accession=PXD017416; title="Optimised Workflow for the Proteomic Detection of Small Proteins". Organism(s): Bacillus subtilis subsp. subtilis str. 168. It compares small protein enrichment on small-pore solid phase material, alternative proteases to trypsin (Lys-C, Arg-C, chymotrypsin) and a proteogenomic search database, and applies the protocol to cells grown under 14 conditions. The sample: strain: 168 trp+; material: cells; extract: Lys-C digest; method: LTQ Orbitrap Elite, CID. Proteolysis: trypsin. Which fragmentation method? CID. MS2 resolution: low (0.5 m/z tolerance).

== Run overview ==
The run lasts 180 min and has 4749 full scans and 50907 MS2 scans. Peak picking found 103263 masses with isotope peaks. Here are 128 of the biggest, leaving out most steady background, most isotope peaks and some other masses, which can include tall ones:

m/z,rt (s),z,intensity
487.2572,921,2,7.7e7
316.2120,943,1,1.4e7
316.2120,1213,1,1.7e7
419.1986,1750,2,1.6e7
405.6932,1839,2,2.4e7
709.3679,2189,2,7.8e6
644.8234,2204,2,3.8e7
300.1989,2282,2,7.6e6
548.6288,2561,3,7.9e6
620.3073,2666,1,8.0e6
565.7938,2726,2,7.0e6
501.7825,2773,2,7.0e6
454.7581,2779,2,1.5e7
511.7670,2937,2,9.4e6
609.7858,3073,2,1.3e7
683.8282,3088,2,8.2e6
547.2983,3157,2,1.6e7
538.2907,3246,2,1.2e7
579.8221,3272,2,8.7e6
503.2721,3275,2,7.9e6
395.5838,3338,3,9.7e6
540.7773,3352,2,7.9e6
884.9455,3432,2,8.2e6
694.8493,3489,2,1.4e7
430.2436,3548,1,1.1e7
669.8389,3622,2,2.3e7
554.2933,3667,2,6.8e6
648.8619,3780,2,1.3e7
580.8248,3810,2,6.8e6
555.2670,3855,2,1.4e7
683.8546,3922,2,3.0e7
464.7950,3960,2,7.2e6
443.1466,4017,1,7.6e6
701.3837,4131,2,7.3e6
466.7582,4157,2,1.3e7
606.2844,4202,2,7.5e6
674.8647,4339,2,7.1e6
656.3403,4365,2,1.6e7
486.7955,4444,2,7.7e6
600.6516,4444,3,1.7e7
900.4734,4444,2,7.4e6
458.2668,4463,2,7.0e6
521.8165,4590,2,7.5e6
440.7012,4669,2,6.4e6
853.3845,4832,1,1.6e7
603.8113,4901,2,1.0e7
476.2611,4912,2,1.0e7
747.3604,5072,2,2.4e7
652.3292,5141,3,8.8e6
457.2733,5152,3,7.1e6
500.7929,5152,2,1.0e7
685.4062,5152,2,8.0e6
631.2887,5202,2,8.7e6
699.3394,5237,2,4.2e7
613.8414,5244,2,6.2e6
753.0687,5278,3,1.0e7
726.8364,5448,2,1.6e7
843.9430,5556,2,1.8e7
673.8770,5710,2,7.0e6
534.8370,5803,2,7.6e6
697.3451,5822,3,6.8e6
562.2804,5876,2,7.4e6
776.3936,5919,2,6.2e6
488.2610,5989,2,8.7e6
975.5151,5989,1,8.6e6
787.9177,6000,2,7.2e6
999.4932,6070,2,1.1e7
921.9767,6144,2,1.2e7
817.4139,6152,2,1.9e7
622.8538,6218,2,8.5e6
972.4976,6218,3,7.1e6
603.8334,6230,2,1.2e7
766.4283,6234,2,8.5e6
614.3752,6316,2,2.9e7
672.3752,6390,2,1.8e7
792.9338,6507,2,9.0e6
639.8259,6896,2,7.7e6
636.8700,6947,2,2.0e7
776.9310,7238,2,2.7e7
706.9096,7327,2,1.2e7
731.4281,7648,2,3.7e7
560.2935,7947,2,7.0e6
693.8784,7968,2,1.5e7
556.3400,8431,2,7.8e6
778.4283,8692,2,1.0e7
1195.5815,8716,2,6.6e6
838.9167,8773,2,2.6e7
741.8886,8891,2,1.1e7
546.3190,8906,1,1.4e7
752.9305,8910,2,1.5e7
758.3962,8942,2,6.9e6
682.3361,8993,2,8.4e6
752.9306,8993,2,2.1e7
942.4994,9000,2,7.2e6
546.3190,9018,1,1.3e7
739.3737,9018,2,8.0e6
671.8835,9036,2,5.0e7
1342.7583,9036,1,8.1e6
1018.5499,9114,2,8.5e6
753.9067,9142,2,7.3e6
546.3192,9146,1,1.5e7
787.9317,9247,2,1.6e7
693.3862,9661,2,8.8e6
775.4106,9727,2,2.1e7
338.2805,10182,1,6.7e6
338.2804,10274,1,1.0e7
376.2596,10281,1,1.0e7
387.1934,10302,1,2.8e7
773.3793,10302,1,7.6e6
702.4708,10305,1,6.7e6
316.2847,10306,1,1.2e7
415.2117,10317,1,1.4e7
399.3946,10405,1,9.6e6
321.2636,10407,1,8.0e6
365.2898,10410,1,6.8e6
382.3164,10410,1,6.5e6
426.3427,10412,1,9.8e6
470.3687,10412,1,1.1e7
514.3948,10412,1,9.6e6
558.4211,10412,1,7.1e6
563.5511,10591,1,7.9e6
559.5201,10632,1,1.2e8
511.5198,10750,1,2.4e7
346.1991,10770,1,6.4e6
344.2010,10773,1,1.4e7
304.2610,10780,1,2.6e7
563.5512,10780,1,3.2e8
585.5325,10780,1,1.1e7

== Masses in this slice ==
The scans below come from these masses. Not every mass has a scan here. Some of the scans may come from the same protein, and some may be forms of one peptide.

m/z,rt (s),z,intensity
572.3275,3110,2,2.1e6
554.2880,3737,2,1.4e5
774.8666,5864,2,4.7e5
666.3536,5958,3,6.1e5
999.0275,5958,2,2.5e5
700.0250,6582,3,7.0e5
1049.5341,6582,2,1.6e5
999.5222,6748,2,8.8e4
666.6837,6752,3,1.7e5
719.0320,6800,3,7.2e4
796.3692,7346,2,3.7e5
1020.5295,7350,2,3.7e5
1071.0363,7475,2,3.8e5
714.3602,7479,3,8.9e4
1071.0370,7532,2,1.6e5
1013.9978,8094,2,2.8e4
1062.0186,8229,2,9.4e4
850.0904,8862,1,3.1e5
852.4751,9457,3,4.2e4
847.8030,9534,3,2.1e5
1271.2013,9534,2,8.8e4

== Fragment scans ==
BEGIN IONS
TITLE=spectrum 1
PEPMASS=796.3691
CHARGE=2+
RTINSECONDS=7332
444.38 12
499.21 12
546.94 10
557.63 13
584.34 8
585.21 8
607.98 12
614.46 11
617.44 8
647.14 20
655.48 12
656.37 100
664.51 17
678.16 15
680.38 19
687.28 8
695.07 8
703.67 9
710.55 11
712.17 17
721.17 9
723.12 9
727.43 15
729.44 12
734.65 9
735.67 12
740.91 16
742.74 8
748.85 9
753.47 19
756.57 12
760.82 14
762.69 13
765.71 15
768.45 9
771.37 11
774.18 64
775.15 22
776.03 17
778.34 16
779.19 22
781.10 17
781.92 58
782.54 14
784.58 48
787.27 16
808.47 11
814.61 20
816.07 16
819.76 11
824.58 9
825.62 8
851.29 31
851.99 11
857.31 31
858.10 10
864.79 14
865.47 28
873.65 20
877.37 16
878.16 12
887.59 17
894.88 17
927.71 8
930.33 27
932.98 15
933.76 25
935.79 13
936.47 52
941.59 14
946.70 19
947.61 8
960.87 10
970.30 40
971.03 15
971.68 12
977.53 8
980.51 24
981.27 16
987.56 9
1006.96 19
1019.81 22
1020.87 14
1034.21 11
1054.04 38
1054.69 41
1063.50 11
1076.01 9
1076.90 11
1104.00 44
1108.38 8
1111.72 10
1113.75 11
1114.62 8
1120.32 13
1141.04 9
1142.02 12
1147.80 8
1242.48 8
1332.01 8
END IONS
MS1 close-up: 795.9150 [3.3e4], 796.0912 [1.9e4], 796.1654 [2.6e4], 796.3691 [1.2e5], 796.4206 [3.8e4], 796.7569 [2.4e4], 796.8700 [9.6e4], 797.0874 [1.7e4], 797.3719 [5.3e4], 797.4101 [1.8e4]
Possible identities: {"[+43.0058]-EMFDELGAPPSDIK": "uncertain"}
From: 2-oxoglutarate dehydrogenase E1 component (odhA, P23129), if the peptide is right
Fragment ions: y6 = 656.37; b8 = 936.47; y8 = 784.58; b7 = 865.47; y7 = 727.43; y13++ or y7-NH3 = 710.55; b6 = 808.47

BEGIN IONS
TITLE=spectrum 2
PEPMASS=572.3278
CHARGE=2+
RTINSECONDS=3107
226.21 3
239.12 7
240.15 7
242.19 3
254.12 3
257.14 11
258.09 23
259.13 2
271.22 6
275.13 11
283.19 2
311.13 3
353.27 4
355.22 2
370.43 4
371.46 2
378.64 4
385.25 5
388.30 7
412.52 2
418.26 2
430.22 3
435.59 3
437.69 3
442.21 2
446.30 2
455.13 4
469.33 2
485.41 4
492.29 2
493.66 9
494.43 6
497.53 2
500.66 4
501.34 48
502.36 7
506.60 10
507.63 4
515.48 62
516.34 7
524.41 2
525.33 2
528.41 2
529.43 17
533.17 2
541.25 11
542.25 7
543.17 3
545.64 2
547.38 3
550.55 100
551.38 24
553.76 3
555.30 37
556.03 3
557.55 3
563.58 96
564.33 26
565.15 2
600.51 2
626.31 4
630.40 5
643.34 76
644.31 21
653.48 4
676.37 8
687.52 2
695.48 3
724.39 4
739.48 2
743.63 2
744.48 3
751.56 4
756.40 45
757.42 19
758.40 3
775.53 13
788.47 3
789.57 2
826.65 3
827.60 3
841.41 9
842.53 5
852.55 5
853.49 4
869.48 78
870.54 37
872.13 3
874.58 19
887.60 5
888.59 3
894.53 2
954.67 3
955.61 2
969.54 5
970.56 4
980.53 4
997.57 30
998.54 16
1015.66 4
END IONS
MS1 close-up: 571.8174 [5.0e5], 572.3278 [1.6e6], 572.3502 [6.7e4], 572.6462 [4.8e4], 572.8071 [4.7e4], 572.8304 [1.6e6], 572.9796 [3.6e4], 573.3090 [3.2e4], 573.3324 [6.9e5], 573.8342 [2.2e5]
Possible identities: no reliable match

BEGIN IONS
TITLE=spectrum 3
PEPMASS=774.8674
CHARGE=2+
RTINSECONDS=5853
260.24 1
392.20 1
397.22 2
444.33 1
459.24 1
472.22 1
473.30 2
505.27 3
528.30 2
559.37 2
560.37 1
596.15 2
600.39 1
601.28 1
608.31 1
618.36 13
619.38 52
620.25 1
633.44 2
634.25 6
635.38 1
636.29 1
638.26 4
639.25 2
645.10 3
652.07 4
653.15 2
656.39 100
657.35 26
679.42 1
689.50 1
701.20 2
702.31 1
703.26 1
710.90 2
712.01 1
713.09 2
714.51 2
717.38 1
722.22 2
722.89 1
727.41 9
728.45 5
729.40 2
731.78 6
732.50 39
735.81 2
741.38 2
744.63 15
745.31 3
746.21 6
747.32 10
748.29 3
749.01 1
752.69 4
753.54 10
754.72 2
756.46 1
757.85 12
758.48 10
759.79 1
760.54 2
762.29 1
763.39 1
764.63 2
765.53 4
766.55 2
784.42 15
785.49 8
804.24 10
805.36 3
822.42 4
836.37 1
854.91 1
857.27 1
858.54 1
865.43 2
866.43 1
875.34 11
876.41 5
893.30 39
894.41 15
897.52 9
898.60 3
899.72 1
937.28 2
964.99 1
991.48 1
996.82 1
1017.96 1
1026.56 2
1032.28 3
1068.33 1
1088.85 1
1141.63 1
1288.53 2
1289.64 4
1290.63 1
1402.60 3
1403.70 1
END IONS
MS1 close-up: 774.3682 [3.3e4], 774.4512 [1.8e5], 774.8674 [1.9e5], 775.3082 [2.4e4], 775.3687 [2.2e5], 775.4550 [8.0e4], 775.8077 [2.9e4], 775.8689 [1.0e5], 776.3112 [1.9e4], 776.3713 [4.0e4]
Possible identities: {"EMFDELGAPPSDIK": "secure"}
From: 2-oxoglutarate dehydrogenase E1 component (odhA, P23129)
Fragment ions: y6 = 656.39; b8 = 893.30; y6 13C = 657.35; y8 = 784.42; b8 13C = 894.41; b8-H2O = 875.34; b7-H2O = 804.24; b6-H2O = 747.32; y7 = 727.41; y9 = 897.52; y8 13C = 785.49; b5-H2O = 634.25; y7 13C = 728.45; b8-H2O 13C = 876.41; b7 = 822.42; b12 = 1289.64; y9 13C = 898.60; b13 = 1402.60; b4-H2O = 505.27; y12 = 1288.53; y5 = 559.37; b12 13C = 1290.63; b5-H2O 13C = 635.38; b13 13C = 1403.70

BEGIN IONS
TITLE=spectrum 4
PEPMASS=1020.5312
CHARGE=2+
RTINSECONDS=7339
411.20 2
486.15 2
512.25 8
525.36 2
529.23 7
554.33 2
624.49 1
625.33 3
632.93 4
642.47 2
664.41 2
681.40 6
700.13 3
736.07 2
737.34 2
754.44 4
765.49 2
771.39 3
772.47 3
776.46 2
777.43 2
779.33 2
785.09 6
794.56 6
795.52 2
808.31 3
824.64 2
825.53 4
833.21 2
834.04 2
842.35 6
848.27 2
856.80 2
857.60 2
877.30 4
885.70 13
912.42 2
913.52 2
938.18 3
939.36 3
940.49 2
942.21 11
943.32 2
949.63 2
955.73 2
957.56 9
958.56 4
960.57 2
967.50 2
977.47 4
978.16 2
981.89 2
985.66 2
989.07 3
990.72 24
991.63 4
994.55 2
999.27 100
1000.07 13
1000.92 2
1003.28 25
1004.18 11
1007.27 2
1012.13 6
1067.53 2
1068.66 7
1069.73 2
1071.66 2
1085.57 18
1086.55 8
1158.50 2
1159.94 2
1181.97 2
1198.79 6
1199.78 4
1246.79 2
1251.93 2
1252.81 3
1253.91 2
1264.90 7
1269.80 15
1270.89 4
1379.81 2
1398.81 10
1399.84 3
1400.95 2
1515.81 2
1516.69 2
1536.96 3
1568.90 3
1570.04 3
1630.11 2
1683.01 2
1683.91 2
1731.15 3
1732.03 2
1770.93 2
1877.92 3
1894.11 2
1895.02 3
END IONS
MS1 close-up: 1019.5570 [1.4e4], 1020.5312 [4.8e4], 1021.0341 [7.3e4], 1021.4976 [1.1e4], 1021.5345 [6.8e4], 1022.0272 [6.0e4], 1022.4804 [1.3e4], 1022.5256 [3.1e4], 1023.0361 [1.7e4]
Possible identities: {"[+43.0058]-NISNGLEAIQYLRNTYK": "favoured"}
From: 2-oxoglutarate dehydrogenase E1 component (odhA, P23129), if the peptide is right
Fragment ions: y8 = 1085.57; y10 = 1269.80; y15++ = 885.70; y16++ = 942.21; y11 = 1398.81; y7 = 957.56; y8 13C = 1086.55; b5-NH3 = 512.25; b5 = 529.23; y8-NH3 = 1068.66; b8 = 842.35; y9 = 1198.79; y13++ = 785.09; y5 = 681.40; y6 = 794.56; y7 13C = 958.56; y10 13C = 1270.89; b7-NH3 = 754.44; b8-NH3 = 825.53; y9 13C = 1199.78; y11 13C = 1399.84; b6-NH3 = 625.33; b16 13C = 1895.02; y10-NH3 = 1252.81; y13 = 1568.90; y13 13C = 1570.04; b7 = 771.39; y11++ = 700.13; y14 = 1683.01; b6 = 642.47; y4 = 525.36; b16 = 1894.11; y3 = 411.20; b13 = 1515.81; b13 13C = 1516.69; y10-NH3 13C = 1253.91; y8-NH3 13C = 1069.73; y6 13C = 795.52; y14 13C = 1683.91

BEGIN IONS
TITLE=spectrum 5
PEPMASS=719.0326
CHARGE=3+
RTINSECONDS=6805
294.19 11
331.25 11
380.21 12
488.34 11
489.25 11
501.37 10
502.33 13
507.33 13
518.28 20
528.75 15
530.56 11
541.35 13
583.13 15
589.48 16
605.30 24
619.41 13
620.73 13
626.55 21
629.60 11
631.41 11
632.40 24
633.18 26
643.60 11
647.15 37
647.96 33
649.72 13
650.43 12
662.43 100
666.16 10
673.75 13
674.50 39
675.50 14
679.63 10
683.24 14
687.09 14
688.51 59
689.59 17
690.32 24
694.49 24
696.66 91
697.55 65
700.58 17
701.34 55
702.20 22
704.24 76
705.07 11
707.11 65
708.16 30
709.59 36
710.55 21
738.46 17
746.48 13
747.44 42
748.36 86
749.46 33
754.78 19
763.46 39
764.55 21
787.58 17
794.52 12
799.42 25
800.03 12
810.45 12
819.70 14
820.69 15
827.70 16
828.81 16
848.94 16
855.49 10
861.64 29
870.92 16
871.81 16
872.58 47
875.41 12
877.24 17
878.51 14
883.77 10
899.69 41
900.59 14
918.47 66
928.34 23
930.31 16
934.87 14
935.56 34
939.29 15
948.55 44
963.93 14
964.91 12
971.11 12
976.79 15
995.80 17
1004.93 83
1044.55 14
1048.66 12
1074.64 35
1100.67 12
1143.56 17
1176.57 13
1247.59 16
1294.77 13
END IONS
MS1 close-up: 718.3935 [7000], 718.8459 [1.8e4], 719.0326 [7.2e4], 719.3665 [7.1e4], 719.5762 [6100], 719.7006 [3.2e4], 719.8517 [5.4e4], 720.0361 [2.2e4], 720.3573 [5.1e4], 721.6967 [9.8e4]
Possible identities: {"[+57.0215]-KSELFPLSDYGLTEEEIK": "uncertain", "KSE[+57.0215]LFPLSDYGLTEEEIK": "outside chance"}
Positional isomers that this scan does not fully resolve.
From: 2-oxoglutarate dehydrogenase E1 component (odhA, P23129), if the peptide is right
Fragment ions for the first candidate: b5 = 662.43; y6 = 748.36; b17++ = 1004.93; b12++ = 704.24; y8 = 918.47; b7 = 872.58; b16++ = 948.55; y13++ = 747.44; y5 = 647.15; b9 = 1074.64; y6 13C = 749.46; y7 = 861.64; y4 = 518.28; b14++ = 819.70; b11 = 1294.77; y9++ = 541.35; b10++ = 619.41; b7-NH3 = 855.49; y4-NH3 = 501.37

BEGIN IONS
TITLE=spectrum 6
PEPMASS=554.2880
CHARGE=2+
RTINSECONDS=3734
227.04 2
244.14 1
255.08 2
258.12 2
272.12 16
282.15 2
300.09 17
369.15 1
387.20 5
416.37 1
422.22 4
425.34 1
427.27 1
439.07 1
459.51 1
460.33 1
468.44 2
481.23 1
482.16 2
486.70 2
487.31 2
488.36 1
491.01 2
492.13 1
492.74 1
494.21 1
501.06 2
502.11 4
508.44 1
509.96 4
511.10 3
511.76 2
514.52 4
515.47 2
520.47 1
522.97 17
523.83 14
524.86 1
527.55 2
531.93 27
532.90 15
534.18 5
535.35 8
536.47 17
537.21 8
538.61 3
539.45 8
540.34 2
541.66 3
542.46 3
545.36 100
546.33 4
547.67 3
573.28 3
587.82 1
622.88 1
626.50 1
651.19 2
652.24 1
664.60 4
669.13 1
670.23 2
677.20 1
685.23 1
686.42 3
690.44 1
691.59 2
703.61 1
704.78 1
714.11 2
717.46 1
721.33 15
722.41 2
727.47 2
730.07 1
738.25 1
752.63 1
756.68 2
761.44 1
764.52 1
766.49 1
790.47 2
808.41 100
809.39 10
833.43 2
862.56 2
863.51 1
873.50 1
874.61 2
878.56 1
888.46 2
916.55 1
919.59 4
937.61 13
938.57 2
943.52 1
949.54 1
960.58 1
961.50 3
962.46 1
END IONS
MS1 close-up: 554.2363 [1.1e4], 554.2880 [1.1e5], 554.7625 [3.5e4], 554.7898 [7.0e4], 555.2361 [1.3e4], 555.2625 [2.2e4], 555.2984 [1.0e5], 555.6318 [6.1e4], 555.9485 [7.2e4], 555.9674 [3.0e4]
Possible identities: {"[+57.0215]-IESGELFQK": "favoured"}
From: 2-oxoglutarate dehydrogenase E1 component (odhA, P23129), if the peptide is right
Fragment ions: precursor-H2O++ = 545.36; y7 = 808.41; b2 = 300.09; a2 = 272.12; y6 = 721.33; y8 = 937.61; y7 13C = 809.39; y4 = 535.35; b3 = 387.20; y3 = 422.22; b8 = 961.50; b6 = 686.42; b5 = 573.28; y2-NH3 = 258.12; b7 = 833.43; y6 13C = 722.41; y8 13C = 938.57; b8 13C = 962.46

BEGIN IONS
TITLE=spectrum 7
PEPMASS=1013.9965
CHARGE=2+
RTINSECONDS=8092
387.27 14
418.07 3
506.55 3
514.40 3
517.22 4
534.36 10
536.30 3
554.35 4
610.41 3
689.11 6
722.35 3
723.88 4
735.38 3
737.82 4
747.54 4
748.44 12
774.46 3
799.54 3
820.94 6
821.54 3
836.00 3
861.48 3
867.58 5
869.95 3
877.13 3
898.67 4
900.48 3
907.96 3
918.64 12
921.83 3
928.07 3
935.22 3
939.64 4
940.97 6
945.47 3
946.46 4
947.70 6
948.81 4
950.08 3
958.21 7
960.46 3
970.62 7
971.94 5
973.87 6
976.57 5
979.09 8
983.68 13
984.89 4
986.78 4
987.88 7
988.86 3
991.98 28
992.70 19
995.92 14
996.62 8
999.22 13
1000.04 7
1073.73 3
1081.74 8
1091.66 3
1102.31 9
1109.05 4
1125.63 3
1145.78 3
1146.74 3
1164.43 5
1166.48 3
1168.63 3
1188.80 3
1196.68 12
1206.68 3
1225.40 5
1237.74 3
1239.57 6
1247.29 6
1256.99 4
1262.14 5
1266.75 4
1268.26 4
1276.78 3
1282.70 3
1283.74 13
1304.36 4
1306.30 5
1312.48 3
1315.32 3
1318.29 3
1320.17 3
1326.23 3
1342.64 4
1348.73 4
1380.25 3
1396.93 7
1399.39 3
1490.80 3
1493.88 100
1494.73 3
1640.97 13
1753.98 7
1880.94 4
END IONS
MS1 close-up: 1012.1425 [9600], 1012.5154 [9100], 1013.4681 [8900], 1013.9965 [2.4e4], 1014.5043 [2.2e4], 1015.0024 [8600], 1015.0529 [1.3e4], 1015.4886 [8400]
Possible identities: {"[+57.0215]-SELFPLSDYGLTEEEIK": "uncertain", "SE[+57.0215]LFPLSDYGLTEEEIK": "outside chance"}
Positional isomers that this scan does not fully resolve.
From: 2-oxoglutarate dehydrogenase E1 component (odhA, P23129), if the peptide is right
Fragment ions for the first candidate: y13 = 1493.88; b3 = 387.27; y11 = 1283.74; y14 = 1640.97; y6 = 748.44; y10 = 1196.68; y8 = 918.64; b4 = 534.36; y15 = 1753.98; y13++ = 747.54; y11-NH3 = 1266.75; b16 = 1880.94; y13 13C = 1494.73; b9-H2O = 1091.66

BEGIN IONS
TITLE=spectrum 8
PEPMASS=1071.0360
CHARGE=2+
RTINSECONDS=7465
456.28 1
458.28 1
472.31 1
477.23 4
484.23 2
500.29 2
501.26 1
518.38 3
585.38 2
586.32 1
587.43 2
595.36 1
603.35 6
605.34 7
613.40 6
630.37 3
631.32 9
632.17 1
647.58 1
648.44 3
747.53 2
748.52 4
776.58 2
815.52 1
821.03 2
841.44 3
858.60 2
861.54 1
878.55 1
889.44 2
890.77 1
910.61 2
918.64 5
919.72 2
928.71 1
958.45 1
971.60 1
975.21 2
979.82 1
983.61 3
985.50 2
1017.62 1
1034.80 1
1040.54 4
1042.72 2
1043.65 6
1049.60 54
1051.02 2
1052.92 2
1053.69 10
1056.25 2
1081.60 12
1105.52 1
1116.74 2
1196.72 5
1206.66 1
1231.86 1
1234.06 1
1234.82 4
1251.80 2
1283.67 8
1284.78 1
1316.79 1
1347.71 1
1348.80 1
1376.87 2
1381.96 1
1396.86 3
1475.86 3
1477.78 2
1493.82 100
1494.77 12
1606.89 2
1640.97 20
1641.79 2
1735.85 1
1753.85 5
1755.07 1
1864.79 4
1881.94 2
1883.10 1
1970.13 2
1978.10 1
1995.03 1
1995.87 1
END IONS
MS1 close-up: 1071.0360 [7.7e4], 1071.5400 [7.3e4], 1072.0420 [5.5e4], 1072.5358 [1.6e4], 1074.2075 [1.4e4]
Possible identities: {"[+43.0058]-KSELFPLSDYGLTEEEIK": "probable"}
From: 2-oxoglutarate dehydrogenase E1 component (odhA, P23129)
Fragment ions: y13 = 1493.82; y14 = 1640.97; y9 = 1081.60; b5-NH3 = 631.32; y11 = 1283.67; b9-NH3 = 1043.65; y8 = 918.64; y10 = 1196.72; y15 = 1753.85; y6 = 748.52; b5 = 648.44; y13-H2O = 1475.86; y4 = 518.38; b7-NH3 = 841.44; y12 = 1396.86; y4-H2O = 500.29; b14-NH3 = 1606.89; y8 13C = 919.72; y14 13C = 1641.79; y17++ = 985.50; y11 13C = 1284.78; b5-NH3 13C = 632.17

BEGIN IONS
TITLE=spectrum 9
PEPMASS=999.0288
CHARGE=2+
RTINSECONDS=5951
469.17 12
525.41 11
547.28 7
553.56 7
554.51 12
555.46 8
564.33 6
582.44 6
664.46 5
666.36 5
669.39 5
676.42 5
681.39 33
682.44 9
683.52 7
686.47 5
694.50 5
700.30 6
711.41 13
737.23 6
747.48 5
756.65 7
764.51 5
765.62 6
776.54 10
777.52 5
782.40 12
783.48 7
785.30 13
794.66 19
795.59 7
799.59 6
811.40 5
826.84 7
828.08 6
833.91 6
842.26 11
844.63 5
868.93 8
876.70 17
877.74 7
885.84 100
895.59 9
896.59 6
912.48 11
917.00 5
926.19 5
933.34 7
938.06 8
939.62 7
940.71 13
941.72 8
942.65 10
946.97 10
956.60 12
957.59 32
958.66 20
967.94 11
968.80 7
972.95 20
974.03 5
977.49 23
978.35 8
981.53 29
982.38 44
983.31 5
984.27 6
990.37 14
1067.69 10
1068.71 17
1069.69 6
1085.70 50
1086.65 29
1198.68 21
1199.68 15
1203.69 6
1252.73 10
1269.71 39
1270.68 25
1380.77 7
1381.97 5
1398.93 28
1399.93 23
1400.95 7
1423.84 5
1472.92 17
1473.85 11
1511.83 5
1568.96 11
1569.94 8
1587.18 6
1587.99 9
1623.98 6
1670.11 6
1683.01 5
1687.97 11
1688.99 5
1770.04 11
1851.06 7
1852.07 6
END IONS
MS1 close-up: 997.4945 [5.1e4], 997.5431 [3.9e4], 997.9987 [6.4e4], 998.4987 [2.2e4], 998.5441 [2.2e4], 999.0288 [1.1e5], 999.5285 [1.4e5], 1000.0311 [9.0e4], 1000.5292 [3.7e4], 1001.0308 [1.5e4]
Possible identities: {"NISNGLEAIQYLRNTYK": "secure"}
From: 2-oxoglutarate dehydrogenase E1 component (odhA, P23129)
Fragment ions: y15++ = 885.84; y8 = 1085.70; y10 = 1269.71; y5 = 681.39; y7 = 957.59; y8 13C = 1086.65; y11 = 1398.93; y10 13C = 1270.68; y11 13C = 1399.93; y9 = 1198.68; y7 13C = 958.66; y6 = 794.66; y8-NH3 = 1068.71; b13 = 1472.92; y15-H2O++ = 876.70; y9 13C = 1199.68; precursor-H2O++ = 990.37; b7-NH3 = 711.41; y7-NH3 = 940.71; b5-NH3 = 469.17; b8-NH3 = 782.40; y4 = 525.41; y15 = 1770.04; b15 = 1687.97; b9 = 912.48; b13 13C = 1473.85; y14++ = 842.26; y13 = 1568.96; y10-NH3 = 1252.73; y8-H2O = 1067.69; b9-NH3 = 895.59; y5 13C = 682.44; y7-NH3 13C = 941.72; y11-H2O = 1380.77; y12++ = 756.65; y7-H2O = 939.62; b16 = 1851.06; y6 13C = 795.59; b8-NH3 13C = 783.48; b16 13C = 1852.07; b8 = 799.59; b6-NH3 = 582.44; y8-NH3 13C = 1069.69; b11 = 1203.69; b9-NH3 13C = 896.59; y12 = 1511.83; y14 = 1683.01; b15 13C = 1688.99; y11-H2O 13C = 1381.97; y5-NH3 = 664.46

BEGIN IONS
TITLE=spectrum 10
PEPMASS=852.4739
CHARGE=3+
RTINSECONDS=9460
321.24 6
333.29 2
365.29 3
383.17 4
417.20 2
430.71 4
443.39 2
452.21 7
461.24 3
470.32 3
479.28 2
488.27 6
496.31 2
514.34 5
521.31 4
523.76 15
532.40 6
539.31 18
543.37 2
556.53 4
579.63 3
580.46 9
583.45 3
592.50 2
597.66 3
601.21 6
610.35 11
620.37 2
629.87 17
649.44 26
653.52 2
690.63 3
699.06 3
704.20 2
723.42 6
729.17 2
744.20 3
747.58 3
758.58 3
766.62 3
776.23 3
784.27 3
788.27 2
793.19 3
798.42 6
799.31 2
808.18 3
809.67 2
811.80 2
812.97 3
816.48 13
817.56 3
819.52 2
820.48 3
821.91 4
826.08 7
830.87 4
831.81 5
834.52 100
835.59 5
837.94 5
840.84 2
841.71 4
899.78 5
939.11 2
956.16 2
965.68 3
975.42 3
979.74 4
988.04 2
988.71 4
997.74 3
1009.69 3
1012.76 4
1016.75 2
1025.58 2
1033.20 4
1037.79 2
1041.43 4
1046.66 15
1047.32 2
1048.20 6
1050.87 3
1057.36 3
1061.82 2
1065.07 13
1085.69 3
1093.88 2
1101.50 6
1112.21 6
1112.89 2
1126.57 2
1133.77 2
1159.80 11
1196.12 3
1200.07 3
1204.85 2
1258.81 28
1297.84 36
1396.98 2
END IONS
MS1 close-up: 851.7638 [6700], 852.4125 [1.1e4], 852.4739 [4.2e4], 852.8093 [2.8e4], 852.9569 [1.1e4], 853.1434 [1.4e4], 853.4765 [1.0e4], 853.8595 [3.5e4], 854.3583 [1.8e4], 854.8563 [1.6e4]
Possible identities: {"[+57.0215]-RFSIEGLDALVPVLDDIIAQSVK": "favoured"}
From: 2-oxoglutarate dehydrogenase E1 component (odhA, P23129), if the peptide is right
Fragment ions: y12 = 1297.84; b11 = 1258.81; y12++ = 649.44; b11++ = 629.87; b9++ = 523.76; b9 = 1046.66; b10 = 1159.80; b10++ = 580.46; b19++ = 1048.20; b20++ = 1112.21; y5 = 532.40; y9 = 988.71; y13++ = 699.06; y7 = 758.58; b17++ = 956.16; b4-H2O = 543.37; y4-H2O = 443.39; y13 = 1396.98

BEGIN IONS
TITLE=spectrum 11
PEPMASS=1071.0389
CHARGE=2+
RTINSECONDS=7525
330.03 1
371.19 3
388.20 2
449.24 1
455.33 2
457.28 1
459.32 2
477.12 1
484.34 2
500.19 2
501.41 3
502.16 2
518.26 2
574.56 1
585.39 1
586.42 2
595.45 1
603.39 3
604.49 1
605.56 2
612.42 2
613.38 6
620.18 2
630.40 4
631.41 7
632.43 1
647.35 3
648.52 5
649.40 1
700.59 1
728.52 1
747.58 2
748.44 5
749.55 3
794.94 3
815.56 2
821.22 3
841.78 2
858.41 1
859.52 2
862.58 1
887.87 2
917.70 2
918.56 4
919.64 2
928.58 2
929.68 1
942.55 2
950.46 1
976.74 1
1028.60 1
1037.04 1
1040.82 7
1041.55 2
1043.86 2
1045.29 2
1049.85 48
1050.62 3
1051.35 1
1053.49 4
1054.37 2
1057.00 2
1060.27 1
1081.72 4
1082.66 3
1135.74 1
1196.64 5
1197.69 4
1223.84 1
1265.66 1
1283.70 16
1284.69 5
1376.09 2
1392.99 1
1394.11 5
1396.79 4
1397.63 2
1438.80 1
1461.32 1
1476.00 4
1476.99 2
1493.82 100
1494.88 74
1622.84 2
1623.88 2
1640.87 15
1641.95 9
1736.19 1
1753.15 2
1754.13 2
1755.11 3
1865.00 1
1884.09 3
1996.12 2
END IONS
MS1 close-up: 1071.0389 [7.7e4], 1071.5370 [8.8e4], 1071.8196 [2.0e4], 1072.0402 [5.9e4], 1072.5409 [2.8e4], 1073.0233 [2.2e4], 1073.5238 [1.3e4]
The same precursor as scan 8. Shared peaks include scan 8's y6, y8, y9, y10, y11, y12, y13 and y14.
Possible identities: {"[+43.0058]-KSELFPLSDYGLTEEEIK": "favoured", "K[+43.0058]SELFPLSDYGLTEEEIK": "outside chance"}
Positional isomers that this scan does not fully resolve.
From: 2-oxoglutarate dehydrogenase E1 component (odhA, P23129)
Fragment ions for the first candidate: y13 = 1493.82; y11 = 1283.70; y14 = 1640.87; y14 13C = 1641.95; b5-NH3 = 631.41; y6 = 748.44; b5 = 648.52; y10 = 1196.64; y11 13C = 1284.69; y10 13C = 1197.69; y8 = 918.56; y9 = 1081.72; y12 = 1396.79; b4 = 501.41; y14++ = 821.22; y5 = 647.35; y6 13C = 749.55; y9 13C = 1082.66; b3-NH3 = 371.19; y8 13C = 919.64; y4 = 518.26; a8 = 917.70; y12 13C = 1397.63; b5-NH3 13C = 632.43; b5 13C = 649.40

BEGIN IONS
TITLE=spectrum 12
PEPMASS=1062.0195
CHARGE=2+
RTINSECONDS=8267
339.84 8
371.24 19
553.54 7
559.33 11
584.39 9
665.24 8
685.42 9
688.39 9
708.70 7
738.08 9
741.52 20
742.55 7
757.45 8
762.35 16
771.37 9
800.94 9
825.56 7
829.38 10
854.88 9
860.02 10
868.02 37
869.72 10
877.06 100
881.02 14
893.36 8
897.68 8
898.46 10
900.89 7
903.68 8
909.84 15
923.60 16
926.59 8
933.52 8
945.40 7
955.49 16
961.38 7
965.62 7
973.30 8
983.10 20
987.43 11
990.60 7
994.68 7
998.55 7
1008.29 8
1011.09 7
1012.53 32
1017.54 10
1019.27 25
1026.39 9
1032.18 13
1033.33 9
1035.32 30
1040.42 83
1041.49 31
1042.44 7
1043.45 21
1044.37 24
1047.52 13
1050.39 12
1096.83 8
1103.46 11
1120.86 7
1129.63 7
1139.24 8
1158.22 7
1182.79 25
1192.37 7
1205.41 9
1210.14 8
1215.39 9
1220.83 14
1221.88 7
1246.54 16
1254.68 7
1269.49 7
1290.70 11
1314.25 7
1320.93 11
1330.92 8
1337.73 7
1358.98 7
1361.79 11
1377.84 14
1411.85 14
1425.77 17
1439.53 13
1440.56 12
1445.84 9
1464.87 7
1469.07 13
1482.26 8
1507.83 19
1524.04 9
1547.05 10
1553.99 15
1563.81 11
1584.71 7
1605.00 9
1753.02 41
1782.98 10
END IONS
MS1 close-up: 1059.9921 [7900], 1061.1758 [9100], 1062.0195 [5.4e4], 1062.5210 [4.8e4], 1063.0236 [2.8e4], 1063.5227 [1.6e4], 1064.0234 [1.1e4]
Possible identities: {"[+43.0058]-DLVPSEGSIGISYGWTGDVK": "probable"}
From: 2-oxoglutarate dehydrogenase E1 component (odhA, P23129)
Fragment ions: y17++ = 877.06; y17 = 1753.02; y17-H2O++ = 868.02; y9 = 1012.53; y11 = 1182.79; b7 = 741.52; y19++ = 983.10; b3 = 371.24; b9-H2O = 923.60; y7 = 762.35; b13 = 1361.79; b15 = 1605.00; y6-NH3 = 688.39; y18++ = 926.59; y9-H2O = 994.68; b10 = 998.55; b7 13C = 742.55

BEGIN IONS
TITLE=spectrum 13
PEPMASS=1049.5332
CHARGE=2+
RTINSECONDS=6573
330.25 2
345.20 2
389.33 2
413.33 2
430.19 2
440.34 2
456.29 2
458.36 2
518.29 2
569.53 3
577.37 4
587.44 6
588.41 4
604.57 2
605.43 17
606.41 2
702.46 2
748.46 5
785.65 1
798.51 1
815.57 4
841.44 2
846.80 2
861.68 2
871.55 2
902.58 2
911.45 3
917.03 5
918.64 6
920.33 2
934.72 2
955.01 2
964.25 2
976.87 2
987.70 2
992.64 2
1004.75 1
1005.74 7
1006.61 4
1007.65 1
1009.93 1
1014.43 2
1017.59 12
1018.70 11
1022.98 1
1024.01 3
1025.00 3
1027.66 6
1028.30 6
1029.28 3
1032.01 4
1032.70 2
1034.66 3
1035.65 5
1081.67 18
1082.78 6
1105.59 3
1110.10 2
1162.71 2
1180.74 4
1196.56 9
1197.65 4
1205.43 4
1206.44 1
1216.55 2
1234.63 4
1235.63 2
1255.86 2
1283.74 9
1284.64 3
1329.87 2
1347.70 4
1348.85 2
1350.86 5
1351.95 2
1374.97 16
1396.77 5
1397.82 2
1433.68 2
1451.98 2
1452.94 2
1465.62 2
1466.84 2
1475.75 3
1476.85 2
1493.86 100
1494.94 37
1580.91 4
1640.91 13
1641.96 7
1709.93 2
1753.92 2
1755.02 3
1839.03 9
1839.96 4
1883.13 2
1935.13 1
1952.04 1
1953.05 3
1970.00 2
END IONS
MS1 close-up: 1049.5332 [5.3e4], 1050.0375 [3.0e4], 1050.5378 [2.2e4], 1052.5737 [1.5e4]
Compared with scan 8, this peptide measures about 43.01 Da lighter. Shared peaks include scan 8's y6, y8, y9, y10, y11, y12, y13 and y14. Moved by the same mass: scan 8's b5 to 605.43.
Possible identities: {"KSELFPLSDYGLTEEEIK": "secure"}
From: 2-oxoglutarate dehydrogenase E1 component (odhA, P23129)
Fragment ions: y13 = 1493.86; y13 13C = 1494.94; y9 = 1081.67; b5 = 605.43; y14 = 1640.91; b9 = 1017.59; b16 = 1839.03; y11 = 1283.74; y10 = 1196.56; y14 13C = 1641.96; y9 13C = 1082.78; b5-H2O = 587.44; y8 = 918.64; y6 = 748.46; y12 = 1396.77; b12 = 1350.86; a5 = 577.37; b7 = 815.57; b14 = 1580.91; b16 13C = 1839.96; b10 = 1180.74; y10 13C = 1197.65; y13-H2O = 1475.75; y11 13C = 1284.64; y17-NH3 = 1953.05; b12 13C = 1351.95; b4 = 458.36; y12 13C = 1397.82; y17 = 1970.00; b8 = 902.58; b15 = 1709.93; b10-H2O = 1162.71; y3 = 389.33; b5 13C = 606.41

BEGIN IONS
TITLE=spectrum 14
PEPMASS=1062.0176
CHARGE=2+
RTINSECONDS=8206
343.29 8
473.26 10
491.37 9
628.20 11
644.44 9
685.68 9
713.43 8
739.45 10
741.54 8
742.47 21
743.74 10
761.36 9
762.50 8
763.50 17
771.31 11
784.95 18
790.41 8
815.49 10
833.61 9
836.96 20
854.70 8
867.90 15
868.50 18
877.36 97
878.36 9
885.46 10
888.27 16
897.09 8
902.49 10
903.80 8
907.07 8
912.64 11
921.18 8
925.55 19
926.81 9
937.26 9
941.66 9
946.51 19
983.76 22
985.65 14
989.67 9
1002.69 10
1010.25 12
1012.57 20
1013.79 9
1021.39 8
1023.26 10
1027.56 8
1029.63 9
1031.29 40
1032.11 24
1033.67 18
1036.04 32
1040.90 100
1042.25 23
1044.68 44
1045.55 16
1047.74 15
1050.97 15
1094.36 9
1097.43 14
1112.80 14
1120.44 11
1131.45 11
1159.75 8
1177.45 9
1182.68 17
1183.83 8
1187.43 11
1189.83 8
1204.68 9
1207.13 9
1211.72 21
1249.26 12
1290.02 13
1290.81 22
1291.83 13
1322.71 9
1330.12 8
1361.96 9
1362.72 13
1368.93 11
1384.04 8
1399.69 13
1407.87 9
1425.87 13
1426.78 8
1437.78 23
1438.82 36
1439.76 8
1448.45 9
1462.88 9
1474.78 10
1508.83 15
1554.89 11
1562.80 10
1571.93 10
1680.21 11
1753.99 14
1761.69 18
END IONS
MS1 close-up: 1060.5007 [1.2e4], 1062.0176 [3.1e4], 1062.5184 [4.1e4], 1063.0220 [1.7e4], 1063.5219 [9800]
Possible identities: {"[+43.0058]-DLVPSEGSIGISYGWTGDVK": "uncertain"}
From: 2-oxoglutarate dehydrogenase E1 component (odhA, P23129), if the peptide is right
Fragment ions: y17++ = 877.36; y9 = 1012.57; y8 = 925.55; y15++ = 784.95; y11 = 1182.68; b9 = 941.66; y18++ = 926.81; a7 = 713.43; b7 = 741.54; y11 13C = 1183.83

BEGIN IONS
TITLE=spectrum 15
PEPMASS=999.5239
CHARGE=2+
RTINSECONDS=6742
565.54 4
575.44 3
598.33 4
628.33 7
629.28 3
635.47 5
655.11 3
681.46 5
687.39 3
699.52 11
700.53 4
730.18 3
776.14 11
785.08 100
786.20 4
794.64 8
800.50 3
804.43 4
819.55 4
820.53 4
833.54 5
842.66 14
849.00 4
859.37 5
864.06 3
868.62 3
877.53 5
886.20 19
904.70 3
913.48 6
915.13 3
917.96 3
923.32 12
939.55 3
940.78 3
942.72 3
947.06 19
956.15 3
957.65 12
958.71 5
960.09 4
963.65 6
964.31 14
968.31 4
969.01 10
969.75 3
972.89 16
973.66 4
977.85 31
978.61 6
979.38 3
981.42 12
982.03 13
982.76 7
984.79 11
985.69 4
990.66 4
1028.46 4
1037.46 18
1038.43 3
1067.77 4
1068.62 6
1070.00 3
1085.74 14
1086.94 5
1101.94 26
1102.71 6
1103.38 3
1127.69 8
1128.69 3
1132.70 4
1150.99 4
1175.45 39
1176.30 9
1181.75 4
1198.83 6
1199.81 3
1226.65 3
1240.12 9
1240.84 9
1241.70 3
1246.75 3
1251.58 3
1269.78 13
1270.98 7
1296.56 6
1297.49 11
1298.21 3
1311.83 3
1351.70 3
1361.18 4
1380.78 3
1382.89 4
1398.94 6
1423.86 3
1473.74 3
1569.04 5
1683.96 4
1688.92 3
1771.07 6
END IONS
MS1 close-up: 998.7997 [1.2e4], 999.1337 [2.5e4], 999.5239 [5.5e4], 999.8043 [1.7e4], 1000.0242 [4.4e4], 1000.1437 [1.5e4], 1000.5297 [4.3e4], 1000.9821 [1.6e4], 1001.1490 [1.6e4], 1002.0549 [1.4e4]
Compared with scan 9, the neutral mass is about 0.99 Da heavier. Shared peaks include scan 9's y7, y8, y9, y10, y11, y13, y14++ and y15++.
Possible identities: {"NISN[+0.9840]GLEAIQYLRNTYK": "probable"}
From: 2-oxoglutarate dehydrogenase E1 component (odhA, P23129)
Fragment ions: y13++ = 785.08; y15++ = 886.20; y14++ = 842.66; y8 = 1085.74; y10 = 1269.78; y7 = 957.65; y13-H2O++ = 776.14; y6 = 794.64; y10 13C = 1270.98; y8-NH3 = 1068.62; y9 = 1198.83; y11 = 1398.94; y15 = 1771.07; b9 = 913.48; y5 = 681.46; y7 13C = 958.71; y13 = 1569.04; y14 = 1683.96; y9-NH3 = 1181.75; y8-H2O = 1067.77; b15 = 1688.92; b13 = 1473.74; b8 = 800.50; y11-H2O = 1380.78; y9 13C = 1199.81

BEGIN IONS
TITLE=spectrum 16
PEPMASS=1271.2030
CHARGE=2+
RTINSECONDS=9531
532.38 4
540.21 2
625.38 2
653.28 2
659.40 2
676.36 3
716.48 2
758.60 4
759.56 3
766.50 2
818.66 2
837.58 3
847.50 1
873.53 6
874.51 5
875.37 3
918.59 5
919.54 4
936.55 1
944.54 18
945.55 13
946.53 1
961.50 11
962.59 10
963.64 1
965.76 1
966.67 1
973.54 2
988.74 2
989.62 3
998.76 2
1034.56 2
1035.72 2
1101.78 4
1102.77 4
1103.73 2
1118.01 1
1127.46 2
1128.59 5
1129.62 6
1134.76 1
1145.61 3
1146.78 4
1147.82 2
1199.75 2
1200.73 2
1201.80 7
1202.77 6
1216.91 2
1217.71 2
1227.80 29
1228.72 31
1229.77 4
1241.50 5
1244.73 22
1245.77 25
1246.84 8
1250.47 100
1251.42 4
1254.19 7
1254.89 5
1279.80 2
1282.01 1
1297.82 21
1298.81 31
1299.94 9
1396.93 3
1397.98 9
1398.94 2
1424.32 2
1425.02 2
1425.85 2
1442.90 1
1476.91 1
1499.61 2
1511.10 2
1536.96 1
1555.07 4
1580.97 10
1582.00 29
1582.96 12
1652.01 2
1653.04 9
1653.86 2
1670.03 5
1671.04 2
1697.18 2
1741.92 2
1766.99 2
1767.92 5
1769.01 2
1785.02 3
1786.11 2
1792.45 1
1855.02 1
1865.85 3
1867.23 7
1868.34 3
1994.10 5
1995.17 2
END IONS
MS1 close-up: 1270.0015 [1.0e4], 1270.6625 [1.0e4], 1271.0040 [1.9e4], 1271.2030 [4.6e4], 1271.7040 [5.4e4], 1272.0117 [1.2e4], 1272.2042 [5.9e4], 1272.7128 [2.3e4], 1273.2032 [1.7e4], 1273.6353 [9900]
Possible identities: {"[+43.0058]-RFSIEGLDALVPVLDDIIAQSVK": "probable"}
From: 2-oxoglutarate dehydrogenase E1 component (odhA, P23129)
Fragment ions: b11-NH3 = 1227.80; b11 = 1244.73; y12 = 1297.82; b8-NH3 = 944.54; b8-NH3 13C = 945.55; b8 = 961.50; y15 = 1580.97; y8 = 873.53; b10-NH3 = 1128.59; y5 = 532.38; y10 = 1101.78; y7 = 758.60; b10 = 1145.61; b5 = 676.36; y13 = 1396.93; b5-NH3 = 659.40; b16-NH3 = 1766.99; y12-H2O = 1279.80

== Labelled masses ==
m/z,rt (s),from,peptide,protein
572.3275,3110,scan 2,no label,-
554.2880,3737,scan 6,[+57.0215]-IESGELFQK (uncertain),"odhA, if the peptide is right"
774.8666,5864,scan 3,EMFDELGAPPSDIK,odhA
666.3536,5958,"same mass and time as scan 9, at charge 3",NISNGLEAIQYLRNTYK,odhA
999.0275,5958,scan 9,NISNGLEAIQYLRNTYK,odhA
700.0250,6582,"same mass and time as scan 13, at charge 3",KSELFPLSDYGLTEEEIK,odhA
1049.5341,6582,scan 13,KSELFPLSDYGLTEEEIK,odhA
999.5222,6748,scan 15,NISN[+0.9840]GLEAIQYLRNTYK,odhA
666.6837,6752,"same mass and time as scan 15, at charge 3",NISN[+0.9840]GLEAIQYLRNTYK,odhA
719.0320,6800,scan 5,[+57.0215]-KSELFPLSDYGLTEEEIK (only a guess),"odhA, if the peptide is right"
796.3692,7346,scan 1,[+43.0058]-EMFDELGAPPSDIK (only a guess),"odhA, if the peptide is right"
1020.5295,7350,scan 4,[+43.0058]-NISNGLEAIQYLRNTYK (uncertain),"odhA, if the peptide is right"
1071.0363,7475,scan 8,[+43.0058]-KSELFPLSDYGLTEEEIK,odhA
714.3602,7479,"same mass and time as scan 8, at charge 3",[+43.0058]-KSELFPLSDYGLTEEEIK,odhA
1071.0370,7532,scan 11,[+43.0058]-KSELFPLSDYGLTEEEIK (site uncertain),odhA
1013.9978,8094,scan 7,[+57.0215]-SELFPLSDYGLTEEEIK (uncertain),"odhA, if the peptide is right"
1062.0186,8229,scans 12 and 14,[+43.0058]-DLVPSEGSIGISYGWTGDVK,odhA
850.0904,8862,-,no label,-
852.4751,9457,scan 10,[+57.0215]-RFSIEGLDALVPVLDDIIAQSVK (uncertain),"odhA, if the peptide is right"
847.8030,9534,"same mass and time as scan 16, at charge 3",[+43.0058]-RFSIEGLDALVPVLDDIIAQSVK,odhA
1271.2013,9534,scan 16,[+43.0058]-RFSIEGLDALVPVLDDIIAQSVK,odhA

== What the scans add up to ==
- Scans 3, 8, 9, 11, 12, 13, 15 and 16: 5 peptides of 2-oxoglutarate dehydrogenase E1 component (odhA, P23129). These scans cover residues 43-56, 104-121, 135-151, 214-236 and 277-296 of its 944 residues. Scans 1, 4, 5, 6, 7, 10 and 14 may belong here too.